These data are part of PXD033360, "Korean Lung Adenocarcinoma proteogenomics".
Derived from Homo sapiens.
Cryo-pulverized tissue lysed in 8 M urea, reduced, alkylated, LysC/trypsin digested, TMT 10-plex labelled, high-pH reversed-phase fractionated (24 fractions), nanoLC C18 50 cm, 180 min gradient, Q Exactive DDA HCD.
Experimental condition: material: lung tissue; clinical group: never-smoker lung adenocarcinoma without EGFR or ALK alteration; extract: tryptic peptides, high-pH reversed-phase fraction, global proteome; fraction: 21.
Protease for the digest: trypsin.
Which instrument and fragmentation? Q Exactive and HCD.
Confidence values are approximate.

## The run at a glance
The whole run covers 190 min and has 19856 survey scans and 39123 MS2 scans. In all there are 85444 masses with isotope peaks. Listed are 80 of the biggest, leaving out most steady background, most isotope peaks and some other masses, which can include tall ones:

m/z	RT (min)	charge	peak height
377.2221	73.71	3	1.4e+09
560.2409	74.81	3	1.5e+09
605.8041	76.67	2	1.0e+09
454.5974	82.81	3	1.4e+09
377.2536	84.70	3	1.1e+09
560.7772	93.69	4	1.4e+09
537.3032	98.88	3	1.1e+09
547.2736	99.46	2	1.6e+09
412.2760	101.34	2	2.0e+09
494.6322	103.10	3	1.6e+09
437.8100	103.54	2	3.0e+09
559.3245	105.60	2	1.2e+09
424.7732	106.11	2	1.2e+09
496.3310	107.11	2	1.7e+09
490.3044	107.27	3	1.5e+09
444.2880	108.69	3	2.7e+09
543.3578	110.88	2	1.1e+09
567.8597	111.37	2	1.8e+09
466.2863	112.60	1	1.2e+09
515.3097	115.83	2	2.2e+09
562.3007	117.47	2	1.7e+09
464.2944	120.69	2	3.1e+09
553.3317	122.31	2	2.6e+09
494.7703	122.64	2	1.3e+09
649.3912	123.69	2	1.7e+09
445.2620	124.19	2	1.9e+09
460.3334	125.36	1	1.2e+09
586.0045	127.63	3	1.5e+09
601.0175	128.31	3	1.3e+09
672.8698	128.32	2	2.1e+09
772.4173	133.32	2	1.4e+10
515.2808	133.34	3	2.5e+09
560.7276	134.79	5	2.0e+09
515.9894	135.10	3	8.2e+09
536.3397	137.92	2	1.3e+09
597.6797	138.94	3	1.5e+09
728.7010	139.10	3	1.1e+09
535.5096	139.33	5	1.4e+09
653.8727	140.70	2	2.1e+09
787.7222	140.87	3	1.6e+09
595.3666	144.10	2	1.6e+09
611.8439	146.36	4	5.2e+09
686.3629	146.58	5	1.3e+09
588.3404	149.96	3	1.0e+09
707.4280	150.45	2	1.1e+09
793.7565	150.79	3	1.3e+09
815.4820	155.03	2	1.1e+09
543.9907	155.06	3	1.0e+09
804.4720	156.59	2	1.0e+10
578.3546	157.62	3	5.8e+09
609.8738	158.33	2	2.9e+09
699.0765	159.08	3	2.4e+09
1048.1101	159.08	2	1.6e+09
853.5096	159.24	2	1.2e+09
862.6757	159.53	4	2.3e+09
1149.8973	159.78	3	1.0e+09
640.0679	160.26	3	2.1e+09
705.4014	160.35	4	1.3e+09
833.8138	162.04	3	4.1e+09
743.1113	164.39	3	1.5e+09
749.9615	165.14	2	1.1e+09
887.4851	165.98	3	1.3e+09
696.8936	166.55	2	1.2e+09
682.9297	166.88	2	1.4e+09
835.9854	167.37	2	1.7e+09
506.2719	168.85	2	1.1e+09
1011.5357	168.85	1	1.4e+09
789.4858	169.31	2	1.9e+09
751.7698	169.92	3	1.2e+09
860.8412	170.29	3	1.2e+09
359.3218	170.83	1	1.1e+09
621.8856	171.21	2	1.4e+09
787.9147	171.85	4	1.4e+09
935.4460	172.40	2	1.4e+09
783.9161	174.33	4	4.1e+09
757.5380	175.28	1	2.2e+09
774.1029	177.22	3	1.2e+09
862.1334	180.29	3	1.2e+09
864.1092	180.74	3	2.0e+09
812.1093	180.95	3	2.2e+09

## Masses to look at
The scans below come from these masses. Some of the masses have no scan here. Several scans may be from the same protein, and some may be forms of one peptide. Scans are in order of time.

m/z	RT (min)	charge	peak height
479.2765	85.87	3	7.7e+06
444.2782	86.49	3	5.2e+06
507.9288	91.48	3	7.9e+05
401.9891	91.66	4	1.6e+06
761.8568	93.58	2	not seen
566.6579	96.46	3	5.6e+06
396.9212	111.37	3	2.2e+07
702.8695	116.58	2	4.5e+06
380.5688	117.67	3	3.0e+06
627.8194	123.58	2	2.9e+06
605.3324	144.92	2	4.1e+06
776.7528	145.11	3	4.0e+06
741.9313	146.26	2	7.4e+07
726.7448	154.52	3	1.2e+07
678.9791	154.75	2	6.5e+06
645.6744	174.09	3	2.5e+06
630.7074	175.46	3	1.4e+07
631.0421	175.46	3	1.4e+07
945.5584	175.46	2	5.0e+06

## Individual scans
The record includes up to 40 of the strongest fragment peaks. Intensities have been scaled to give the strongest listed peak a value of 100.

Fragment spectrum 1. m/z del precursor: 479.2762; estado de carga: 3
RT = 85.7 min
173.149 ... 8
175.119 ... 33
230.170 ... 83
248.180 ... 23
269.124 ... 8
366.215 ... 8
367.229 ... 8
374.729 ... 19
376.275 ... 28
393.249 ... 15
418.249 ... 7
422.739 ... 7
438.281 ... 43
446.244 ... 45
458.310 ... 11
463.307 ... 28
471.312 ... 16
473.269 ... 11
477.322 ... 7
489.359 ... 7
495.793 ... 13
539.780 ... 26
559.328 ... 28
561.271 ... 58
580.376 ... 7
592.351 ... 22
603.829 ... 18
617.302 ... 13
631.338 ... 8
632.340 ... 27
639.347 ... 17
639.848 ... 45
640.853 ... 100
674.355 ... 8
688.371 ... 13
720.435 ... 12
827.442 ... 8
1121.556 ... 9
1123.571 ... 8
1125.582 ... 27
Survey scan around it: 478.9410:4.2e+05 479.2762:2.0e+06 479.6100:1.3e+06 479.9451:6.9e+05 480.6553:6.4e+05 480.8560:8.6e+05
Best candidate: [TMT6plex]-SELERESK[TMT6plex] (confidence 0.99)
Ions assigned:
376.275 → y1
463.307 → y2
592.351 → y3
374.729 → y4^2
495.793 → y6^2
446.244 → b2
559.328 → b3
688.371 → b4
422.739 → b5^2
366.215 → y4-NH3^2
827.442 → b5-NH3
418.249 → a2
473.269 → precursor-H2O^3
230.170 → cleaved tag

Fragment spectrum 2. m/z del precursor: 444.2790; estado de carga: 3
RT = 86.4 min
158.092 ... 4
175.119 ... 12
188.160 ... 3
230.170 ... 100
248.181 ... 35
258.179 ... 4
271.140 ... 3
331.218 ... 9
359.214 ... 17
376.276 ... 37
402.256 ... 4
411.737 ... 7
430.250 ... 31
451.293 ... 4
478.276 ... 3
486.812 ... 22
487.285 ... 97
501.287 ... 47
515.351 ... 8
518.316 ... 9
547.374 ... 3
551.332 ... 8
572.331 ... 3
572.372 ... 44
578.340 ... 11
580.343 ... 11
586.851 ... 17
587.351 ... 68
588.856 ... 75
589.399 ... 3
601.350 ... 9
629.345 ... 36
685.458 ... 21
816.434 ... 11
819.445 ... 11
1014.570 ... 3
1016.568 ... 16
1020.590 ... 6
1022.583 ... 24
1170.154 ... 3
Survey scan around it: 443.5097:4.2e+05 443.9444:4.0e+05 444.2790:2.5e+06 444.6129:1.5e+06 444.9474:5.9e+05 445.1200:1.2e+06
Best candidate: [TMT6plex]-EAAQLGRK[TMT6plex] (confidence 0.99)
Ions assigned:
376.276 → y1
589.399 → y3
451.293 → y6^2
486.812 → y7^2
359.214 → b1
430.250 → b2
501.287 → b3
629.345 → b4
478.276 → b7^2
515.351 → y2-NH3
258.179 → y2-NH3^2
572.372 → y3-NH3
685.458 → y4-NH3
331.218 → a1
402.256 → a2
601.350 → a4
271.140 → AAQ internal
230.170 → cleaved tag

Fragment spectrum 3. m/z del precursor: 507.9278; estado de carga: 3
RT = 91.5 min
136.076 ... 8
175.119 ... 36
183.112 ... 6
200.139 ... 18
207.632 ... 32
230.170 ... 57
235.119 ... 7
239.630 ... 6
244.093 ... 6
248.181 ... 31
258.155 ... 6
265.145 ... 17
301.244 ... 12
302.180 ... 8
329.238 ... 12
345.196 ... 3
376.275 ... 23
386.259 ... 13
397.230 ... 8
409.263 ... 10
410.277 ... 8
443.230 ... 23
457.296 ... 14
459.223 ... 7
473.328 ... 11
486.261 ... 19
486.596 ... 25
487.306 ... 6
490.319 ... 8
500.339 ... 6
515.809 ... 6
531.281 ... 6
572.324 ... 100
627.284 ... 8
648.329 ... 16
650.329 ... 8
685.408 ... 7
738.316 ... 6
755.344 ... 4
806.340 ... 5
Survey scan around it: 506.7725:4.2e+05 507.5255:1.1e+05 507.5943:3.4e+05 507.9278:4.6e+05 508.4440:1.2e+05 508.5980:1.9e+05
Best candidate: [TMT6plex]-VGADLQDDM[Oxidation]RR isolated at M+1 (confidence 0.99)
Ions assigned:
175.119 → y1
239.630 → y3^2
329.238 → b1
386.259 → b2
457.296 → b3
572.324 → b4
685.408 → b5
207.632 → y3-CH4SO^2
301.244 → a1
486.261 → precursor-CH4SO^3
244.093 → GAD internal
230.170 → cleaved tag
486.596 → precursor-CH4SO^3 isotope

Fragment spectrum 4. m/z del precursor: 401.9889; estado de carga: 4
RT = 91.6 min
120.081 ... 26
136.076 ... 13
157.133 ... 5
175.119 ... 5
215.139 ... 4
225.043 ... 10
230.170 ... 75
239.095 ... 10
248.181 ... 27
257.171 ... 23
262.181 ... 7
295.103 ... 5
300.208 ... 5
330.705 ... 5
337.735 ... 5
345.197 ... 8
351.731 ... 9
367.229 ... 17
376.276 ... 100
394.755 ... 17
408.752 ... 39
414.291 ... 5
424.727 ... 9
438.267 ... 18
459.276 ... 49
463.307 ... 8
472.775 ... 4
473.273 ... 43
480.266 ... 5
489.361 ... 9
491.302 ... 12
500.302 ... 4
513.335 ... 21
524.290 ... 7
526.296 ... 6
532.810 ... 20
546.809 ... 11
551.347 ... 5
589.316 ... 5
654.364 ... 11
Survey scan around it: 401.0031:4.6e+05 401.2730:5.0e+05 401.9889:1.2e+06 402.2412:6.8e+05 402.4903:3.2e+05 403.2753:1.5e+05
Best candidate: [TMT6plex]-DK[TMT6plex]NEFHK[TMT6plex] (confidence 0.99)
Ions assigned:
376.276 → y1
513.335 → y2
257.171 → y2^2
330.705 → y3^2
345.197 → b1
351.731 → b2^2
408.752 → b3^2
473.273 → b4^2
546.809 → b5^2
120.081 → imm F
230.170 → cleaved tag

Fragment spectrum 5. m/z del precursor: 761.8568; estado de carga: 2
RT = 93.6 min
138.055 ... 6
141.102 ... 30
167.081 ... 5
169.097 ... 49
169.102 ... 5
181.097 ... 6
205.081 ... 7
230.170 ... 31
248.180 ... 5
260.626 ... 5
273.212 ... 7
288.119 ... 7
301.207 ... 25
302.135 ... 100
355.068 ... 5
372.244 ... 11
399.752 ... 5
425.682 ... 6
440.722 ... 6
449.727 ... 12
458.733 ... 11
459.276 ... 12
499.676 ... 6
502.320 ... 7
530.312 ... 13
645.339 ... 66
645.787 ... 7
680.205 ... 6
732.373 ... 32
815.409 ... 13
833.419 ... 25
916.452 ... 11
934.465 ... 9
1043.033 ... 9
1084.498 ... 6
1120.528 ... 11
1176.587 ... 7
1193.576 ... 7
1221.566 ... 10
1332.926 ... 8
Best candidate: [TMT6plex]-AASADSTTEGTPAD (confidence 0.99)
Ions assigned:
205.081 → y2
302.135 → y3
301.207 → b1
372.244 → b2
459.276 → b3
530.312 → b4
645.339 → b5
732.373 → b6
833.419 → b7
934.465 → b8
1120.528 → b10
1221.566 → b11
815.409 → b7-H2O
916.452 → b8-H2O
273.212 → a1
502.320 → a4
1193.576 → a11
141.102 → PA-CO internal
169.097 → PA internal
288.119 → TEG internal
230.170 → cleaved tag

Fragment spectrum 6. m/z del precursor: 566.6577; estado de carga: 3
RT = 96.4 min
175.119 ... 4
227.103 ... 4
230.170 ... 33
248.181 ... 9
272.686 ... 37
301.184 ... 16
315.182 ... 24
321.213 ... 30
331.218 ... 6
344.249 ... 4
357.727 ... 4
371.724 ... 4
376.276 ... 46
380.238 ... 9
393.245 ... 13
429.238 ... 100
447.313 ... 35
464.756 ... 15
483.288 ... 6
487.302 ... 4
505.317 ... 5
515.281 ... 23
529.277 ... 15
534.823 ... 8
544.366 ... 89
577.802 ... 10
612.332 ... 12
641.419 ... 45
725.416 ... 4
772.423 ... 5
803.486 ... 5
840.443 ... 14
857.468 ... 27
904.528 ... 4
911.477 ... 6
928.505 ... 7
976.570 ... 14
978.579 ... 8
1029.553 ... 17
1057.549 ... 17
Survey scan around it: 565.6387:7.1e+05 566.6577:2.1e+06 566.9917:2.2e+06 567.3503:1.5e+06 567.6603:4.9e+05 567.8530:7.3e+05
Best candidate: [TMT6plex]-RNEIDAEPPAK[TMT6plex] (confidence 0.99)
Ions assigned:
376.276 → y1
447.313 → y2
544.366 → y3
272.686 → y3^2
641.419 → y4
321.213 → y4^2
315.182 → b3^2
371.724 → b4^2
857.468 → b5
429.238 → b5^2
928.505 → b6
464.756 → b6^2
1057.549 → b7
529.277 → b7^2
577.802 → b8^2
483.288 → b2-NH3
612.332 → b3-NH3
725.416 → b4-NH3
840.443 → b5-NH3
911.477 → b6-NH3
1029.553 → a7
227.103 → EP internal
230.170 → cleaved tag

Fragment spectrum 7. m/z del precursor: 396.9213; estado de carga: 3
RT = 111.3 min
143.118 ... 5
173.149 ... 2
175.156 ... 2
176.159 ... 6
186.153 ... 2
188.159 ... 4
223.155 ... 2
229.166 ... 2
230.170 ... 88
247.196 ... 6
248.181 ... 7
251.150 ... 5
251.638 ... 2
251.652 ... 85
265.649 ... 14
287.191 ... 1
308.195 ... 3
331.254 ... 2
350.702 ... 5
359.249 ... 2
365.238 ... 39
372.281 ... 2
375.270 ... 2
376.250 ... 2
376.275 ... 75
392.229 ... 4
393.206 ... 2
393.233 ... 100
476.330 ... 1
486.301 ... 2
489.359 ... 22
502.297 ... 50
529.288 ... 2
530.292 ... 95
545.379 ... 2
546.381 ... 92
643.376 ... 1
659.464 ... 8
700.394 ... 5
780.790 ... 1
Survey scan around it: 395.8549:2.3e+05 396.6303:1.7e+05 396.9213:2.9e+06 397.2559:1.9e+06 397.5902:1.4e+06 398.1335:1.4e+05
Best candidate: [TMT6plex]-GWGLVAK[TMT6plex] (confidence 0.45)
Ions assigned:
376.275 → y1
546.381 → y3
659.464 → y4
287.191 → b1
530.292 → b3
643.376 → b4
359.249 → y1-NH3
502.297 → a3
230.170 → cleaved tag

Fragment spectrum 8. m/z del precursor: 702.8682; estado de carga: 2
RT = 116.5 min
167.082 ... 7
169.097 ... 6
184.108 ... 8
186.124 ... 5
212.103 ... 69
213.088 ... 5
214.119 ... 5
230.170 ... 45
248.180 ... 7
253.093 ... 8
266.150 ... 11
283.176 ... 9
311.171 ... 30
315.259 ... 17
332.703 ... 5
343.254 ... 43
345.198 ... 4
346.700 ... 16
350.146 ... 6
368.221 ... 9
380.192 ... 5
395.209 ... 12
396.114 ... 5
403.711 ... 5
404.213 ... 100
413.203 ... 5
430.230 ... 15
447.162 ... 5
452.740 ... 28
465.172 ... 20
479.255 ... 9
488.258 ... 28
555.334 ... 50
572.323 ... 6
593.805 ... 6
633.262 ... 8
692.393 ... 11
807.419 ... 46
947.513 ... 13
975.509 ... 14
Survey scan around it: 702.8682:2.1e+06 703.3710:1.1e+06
Best candidate: [TMT6plex]-IPDHDPAPNVT (confidence 0.99)
Ions assigned:
430.230 → y4
343.254 → b1
555.334 → b3
692.393 → b4
807.419 → b5
404.213 → b5^2
452.740 → b6^2
975.509 → b7
488.258 → b7^2
593.805 → b9^2
413.203 → y4-NH3
395.209 → b5-H2O^2
479.255 → b7-H2O^2
315.259 → a1
947.513 → a7
169.097 → PA internal
184.108 → PN-CO internal
186.124 → NV-CO internal
212.103 → PN internal
213.088 → PD internal
214.119 → NV internal
253.093 → DH internal
266.150 → PAP internal
311.171 → PNV internal
350.146 → PDH internal
380.192 → PAPN internal
465.172 → PDHD internal
633.262 → PDHDPA internal
230.170 → cleaved tag

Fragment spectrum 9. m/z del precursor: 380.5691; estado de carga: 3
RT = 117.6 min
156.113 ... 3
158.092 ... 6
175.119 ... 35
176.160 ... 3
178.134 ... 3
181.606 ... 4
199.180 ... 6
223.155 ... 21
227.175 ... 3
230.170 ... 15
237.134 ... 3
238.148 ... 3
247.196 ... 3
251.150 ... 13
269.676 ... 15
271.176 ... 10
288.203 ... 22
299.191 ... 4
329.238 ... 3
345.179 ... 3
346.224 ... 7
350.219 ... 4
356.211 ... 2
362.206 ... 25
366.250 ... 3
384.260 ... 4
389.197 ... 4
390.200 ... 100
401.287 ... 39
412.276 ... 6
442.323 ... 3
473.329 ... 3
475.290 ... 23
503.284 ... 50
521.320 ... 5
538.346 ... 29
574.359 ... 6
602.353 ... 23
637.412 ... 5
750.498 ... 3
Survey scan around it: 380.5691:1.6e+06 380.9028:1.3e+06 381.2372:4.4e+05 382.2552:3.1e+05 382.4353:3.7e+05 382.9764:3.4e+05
Best candidate: [TMT6plex]-C[Carbamidomethyl]LVHILR (confidence 0.99)
Ions assigned:
175.119 → y1
288.203 → y2
401.287 → y3
538.346 → y4
269.676 → y4^2
637.412 → y5
750.498 → y6
390.200 → b1
503.284 → b2
602.353 → b3
158.092 → y1-NH3
271.176 → y2-NH3
384.260 → y3-NH3
521.320 → y4-NH3
362.206 → a1
475.290 → a2
574.359 → a3
199.180 → IL-CO internal
223.155 → HI-CO internal
227.175 → IL internal
237.134 → VH internal
251.150 → HI internal
350.219 → LVH internal
230.170 → cleaved tag

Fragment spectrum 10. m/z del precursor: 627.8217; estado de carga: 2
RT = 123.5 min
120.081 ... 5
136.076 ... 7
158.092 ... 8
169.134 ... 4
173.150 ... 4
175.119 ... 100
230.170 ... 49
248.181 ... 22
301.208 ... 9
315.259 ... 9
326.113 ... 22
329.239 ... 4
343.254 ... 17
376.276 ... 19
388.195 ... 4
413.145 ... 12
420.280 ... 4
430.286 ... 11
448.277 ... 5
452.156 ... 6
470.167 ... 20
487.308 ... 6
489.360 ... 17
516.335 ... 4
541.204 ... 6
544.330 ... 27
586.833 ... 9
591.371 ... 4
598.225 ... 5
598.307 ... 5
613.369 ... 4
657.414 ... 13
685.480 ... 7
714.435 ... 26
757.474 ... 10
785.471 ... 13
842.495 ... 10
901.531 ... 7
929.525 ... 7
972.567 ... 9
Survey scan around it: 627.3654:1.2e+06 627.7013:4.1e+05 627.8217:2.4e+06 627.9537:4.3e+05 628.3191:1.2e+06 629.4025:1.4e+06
Best candidate: [TMT6plex]-LSGGLGAGSC[Trioxidation]R (confidence 0.90)
Ions assigned:
175.119 → y1
326.113 → y2
413.145 → y3
470.167 → y4
541.204 → y5
598.225 → y6
343.254 → b1
430.286 → b2
487.308 → b3
544.330 → b4
657.414 → b5
714.435 → b6
785.471 → b7
842.495 → b8
929.525 → b9
158.092 → y1-NH3
452.156 → y4-H2O
315.259 → a1
516.335 → a4
757.474 → a7
901.531 → a9
230.170 → cleaved tag

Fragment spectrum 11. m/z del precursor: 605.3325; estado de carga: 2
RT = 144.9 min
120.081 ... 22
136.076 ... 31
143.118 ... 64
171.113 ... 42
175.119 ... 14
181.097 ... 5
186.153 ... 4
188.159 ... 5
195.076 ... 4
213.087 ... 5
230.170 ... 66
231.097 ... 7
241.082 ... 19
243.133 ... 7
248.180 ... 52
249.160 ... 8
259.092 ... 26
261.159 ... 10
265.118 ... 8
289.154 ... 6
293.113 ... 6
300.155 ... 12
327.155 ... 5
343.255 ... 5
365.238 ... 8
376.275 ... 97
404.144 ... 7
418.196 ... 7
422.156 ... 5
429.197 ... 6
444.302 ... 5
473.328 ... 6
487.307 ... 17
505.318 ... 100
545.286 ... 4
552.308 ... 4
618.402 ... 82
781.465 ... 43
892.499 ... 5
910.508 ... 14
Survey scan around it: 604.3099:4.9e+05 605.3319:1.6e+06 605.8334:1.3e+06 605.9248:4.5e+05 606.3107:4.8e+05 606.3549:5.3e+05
Best candidate: GLEEYLEK[TMT6plex] (confidence 0.99)
Ions assigned:
376.275 → y1
505.318 → y2
618.402 → y3
781.465 → y4
910.508 → y5
171.113 → b2
300.155 → b3
429.197 → b4
487.307 → y2-H2O
892.499 → y5-H2O
143.118 → a2
231.097 → EE-CO internal
241.082 → EE-H2O internal
243.133 → LE internal
259.092 → EE internal
265.118 → EY-CO internal
293.113 → EY internal
404.144 → EEY-H2O internal
422.156 → EEY internal
136.076 → imm Y
230.170 → cleaved tag

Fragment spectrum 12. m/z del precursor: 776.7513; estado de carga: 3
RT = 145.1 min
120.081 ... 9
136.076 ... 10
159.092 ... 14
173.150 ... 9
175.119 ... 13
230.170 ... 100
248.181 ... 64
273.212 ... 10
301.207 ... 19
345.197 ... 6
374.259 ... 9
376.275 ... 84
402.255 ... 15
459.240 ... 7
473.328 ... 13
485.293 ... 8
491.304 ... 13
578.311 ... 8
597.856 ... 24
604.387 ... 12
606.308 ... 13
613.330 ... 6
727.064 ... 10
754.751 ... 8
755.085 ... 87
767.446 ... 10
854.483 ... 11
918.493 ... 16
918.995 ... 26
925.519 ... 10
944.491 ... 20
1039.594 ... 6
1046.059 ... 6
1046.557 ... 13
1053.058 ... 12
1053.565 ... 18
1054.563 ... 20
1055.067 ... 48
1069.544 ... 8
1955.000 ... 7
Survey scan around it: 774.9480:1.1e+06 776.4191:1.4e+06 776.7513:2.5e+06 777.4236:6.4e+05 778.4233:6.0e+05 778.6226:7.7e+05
Best candidate: [TMT6plex]-ATM[Oxidation]QNLNDRLASYLDK[TMT6plex] isolated at M+1 (confidence 0.90); [TMT6plex]-ATM[Oxidation]QNLN[Deamidated]DRLASYLDK[TMT6plex] (confidence 0.05)
Ions assigned, assuming the first:
376.275 → y1
491.304 → y2
604.387 → y3
767.446 → y4
854.483 → y5
925.519 → y6
597.856 → y8^2
301.207 → b1
402.255 → b2
485.293 → b3-CH4SO
1069.544 → b8-CH4SO
273.212 → a1
374.259 → a2
755.085 → precursor-CH4SO^3
136.076 → imm Y
230.170 → cleaved tag

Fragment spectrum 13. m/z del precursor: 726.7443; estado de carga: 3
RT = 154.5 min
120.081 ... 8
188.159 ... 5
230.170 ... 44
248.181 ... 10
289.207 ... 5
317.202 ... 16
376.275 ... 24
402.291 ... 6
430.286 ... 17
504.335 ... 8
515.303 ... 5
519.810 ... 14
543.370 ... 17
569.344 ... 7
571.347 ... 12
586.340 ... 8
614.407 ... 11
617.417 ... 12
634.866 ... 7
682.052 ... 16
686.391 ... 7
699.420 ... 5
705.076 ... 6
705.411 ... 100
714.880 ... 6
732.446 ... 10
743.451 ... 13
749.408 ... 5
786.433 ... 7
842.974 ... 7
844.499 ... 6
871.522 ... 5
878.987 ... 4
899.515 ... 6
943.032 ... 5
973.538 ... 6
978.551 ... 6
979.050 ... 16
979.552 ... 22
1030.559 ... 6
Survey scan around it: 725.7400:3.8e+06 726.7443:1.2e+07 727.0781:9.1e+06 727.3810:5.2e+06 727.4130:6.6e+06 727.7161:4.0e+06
Best candidate: [TMT6plex]-SILAETEGM[Oxidation]LRDLQK[TMT6plex] (confidence 0.99)
Ions assigned:
376.275 → y1
504.335 → y2
617.417 → y3
732.446 → y4
317.202 → b1
430.286 → b2
543.370 → b3
614.407 → b4
743.451 → b5
844.499 → b6
973.538 → b7
1030.559 → b8
871.522 → y5-NH3
289.207 → a1
402.291 → a2
705.411 → precursor-CH4SO^3
230.170 → cleaved tag

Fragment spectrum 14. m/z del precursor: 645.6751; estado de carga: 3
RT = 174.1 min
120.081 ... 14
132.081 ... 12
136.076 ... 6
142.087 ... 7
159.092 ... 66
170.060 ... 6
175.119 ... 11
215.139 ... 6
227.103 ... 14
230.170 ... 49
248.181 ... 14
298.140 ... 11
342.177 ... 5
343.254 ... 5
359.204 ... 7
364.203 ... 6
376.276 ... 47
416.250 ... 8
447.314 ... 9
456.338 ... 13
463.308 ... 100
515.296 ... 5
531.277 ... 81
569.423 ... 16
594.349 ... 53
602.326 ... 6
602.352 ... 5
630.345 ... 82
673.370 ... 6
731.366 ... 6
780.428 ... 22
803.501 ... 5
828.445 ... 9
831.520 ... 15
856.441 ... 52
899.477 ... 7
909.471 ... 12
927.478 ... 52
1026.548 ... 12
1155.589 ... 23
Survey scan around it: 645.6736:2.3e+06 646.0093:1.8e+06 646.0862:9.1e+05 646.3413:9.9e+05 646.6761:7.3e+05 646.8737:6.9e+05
Best candidate: [TMT6plex]-WDVPEAVEWMSK[TMT6plex] (confidence 0.99)
Ions assigned:
376.276 → y1
463.308 → y2
594.349 → y3
780.428 → y4
909.471 → y5
416.250 → b1
531.277 → b2
630.345 → b3
856.441 → b5
927.478 → b6
1026.548 → b7
1155.589 → b8
602.352 → a3
828.445 → a5
899.477 → a6
227.103 → PE internal
298.140 → PEA internal
159.092 → imm W
230.170 → cleaved tag

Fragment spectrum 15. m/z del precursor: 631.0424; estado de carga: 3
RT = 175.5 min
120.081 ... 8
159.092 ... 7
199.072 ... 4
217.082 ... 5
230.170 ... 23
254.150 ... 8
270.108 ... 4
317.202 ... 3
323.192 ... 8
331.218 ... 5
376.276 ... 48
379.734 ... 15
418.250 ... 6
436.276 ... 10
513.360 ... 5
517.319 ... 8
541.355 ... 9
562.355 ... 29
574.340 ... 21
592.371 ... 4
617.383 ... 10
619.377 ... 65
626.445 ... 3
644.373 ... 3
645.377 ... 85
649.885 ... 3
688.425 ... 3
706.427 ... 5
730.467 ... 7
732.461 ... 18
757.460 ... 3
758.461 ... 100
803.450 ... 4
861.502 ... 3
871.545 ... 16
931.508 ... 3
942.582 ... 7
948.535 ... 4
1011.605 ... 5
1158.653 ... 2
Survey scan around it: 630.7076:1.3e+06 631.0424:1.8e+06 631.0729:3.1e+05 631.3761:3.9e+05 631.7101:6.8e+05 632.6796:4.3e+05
Best candidate: [TMT6plex]-STVGALLASELGWK[TMT6plex] isolated at M+1 (confidence 0.99)
Ions assigned:
376.276 → y1
562.355 → y2
619.377 → y3
732.461 → y4
861.502 → y5
948.535 → y6
317.202 → b1
418.250 → b2
517.319 → b3
574.340 → b4
645.377 → b5
758.461 → b6
871.545 → b7
942.582 → b8
1158.653 → b10
931.508 → y6-NH3
649.885 → y10-H2O^2
1011.605 → b9-H2O
617.383 → a5
730.467 → a6
199.072 → SE-H2O internal
217.082 → SE internal
159.092 → imm W
230.170 → cleaved tag

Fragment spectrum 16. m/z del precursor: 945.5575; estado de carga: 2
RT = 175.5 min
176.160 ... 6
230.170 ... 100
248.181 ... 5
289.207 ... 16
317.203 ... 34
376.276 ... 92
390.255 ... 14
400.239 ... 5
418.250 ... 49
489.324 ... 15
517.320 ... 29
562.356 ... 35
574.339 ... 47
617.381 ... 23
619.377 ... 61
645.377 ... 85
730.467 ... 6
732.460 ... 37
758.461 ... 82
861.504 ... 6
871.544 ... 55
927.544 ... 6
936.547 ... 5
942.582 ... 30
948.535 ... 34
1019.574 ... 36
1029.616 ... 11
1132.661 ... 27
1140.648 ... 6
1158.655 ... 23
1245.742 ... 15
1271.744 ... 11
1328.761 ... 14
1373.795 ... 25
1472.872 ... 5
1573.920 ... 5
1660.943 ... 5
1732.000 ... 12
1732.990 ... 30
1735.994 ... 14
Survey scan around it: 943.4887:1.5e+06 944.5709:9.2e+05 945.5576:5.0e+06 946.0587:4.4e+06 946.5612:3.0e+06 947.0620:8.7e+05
Best candidate: [TMT6plex]-STVGALLASELGWK[TMT6plex] (confidence 0.99)
Ions assigned:
376.276 → y1
562.356 → y2
619.377 → y3
732.460 → y4
861.504 → y5
948.535 → y6
1019.574 → y7
1132.661 → y8
1245.742 → y9
1373.795 → y11
1472.872 → y12
1573.920 → y13
317.203 → b1
418.250 → b2
517.320 → b3
574.339 → b4
645.377 → b5
758.461 → b6
871.544 → b7
942.582 → b8
1029.616 → b9
1158.655 → b10
1271.744 → b11
1328.761 → b12
400.239 → b2-H2O
1140.648 → b10-H2O
289.207 → a1
390.255 → a2
489.324 → a3
617.381 → a5
730.467 → a6
936.547 → precursor-H2O^2
230.170 → cleaved tag

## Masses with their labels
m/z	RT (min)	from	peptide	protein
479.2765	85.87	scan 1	[TMT6plex]-SELERESK[TMT6plex]	SNX3
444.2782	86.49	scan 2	[TMT6plex]-EAAQLGRK[TMT6plex]	TXNRD2
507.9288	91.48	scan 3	[TMT6plex]-VGADLQDDM[Oxidation]RR isolated at M+1	ENOSF1
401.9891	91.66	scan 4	[TMT6plex]-DK[TMT6plex]NEFHK[TMT6plex]	WDR12
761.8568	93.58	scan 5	[TMT6plex]-AASADSTTEGTPAD	MACROH2A1
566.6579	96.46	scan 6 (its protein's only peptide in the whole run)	[TMT6plex]-RNEIDAEPPAK[TMT6plex]	BRIX1 (rests on one peptide)
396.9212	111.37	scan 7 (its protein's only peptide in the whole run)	[TMT6plex]-GWGLVAK[TMT6plex] (only a guess)	NSD2, if the peptide is right (rests on one peptide)
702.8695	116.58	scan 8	[TMT6plex]-IPDHDPAPNVT	RRBP1
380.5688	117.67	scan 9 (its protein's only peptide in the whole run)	[TMT6plex]-C[Carbamidomethyl]LVHILR	ZC3H7A (rests on one peptide)
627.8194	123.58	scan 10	[TMT6plex]-LSGGLGAGSC[Trioxidation]R	KRT17 (or a close relative), a contaminant
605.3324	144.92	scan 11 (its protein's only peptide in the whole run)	GLEEYLEK[TMT6plex]	SNX27 (rests on one peptide)
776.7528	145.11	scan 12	[TMT6plex]-ATM[Oxidation]QNLNDRLASYLDK[TMT6plex] isolated at M+1	KRT17 (or a close relative), a contaminant
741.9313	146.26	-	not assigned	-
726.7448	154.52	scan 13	[TMT6plex]-SILAETEGM[Oxidation]LRDLQK[TMT6plex]	RRBP1
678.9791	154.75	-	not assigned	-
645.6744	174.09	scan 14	[TMT6plex]-WDVPEAVEWMSK[TMT6plex]	ENOSF1
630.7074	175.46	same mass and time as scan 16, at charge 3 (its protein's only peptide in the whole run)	[TMT6plex]-STVGALLASELGWK[TMT6plex]	IDNK (rests on one peptide)
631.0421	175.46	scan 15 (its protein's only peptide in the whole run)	[TMT6plex]-STVGALLASELGWK[TMT6plex] isolated at M+1	IDNK (rests on one peptide)
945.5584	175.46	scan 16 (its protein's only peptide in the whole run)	[TMT6plex]-STVGALLASELGWK[TMT6plex]	IDNK (rests on one peptide)

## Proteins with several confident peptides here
- Scans 3 and 14: 2 peptides of Mitochondrial enolase superfamily member 1 (ENOSF1, Q7L5Y1). These scans cover residues 223-233 and 255-266 of its 443 residues.
- Scans 8 and 13: 2 peptides of Ribosome-binding protein 1 (RRBP1, Q9P2E9). These scans cover residues 83-93 and 1133-1147 of its 1410 residues.
- Scans 10 and 12: 2 peptides of Keratin, type I cytoskeletal 17 (KRT17, Q04695), a common contaminant. These scans cover residues 31-41 and 86-101 of its 432 residues.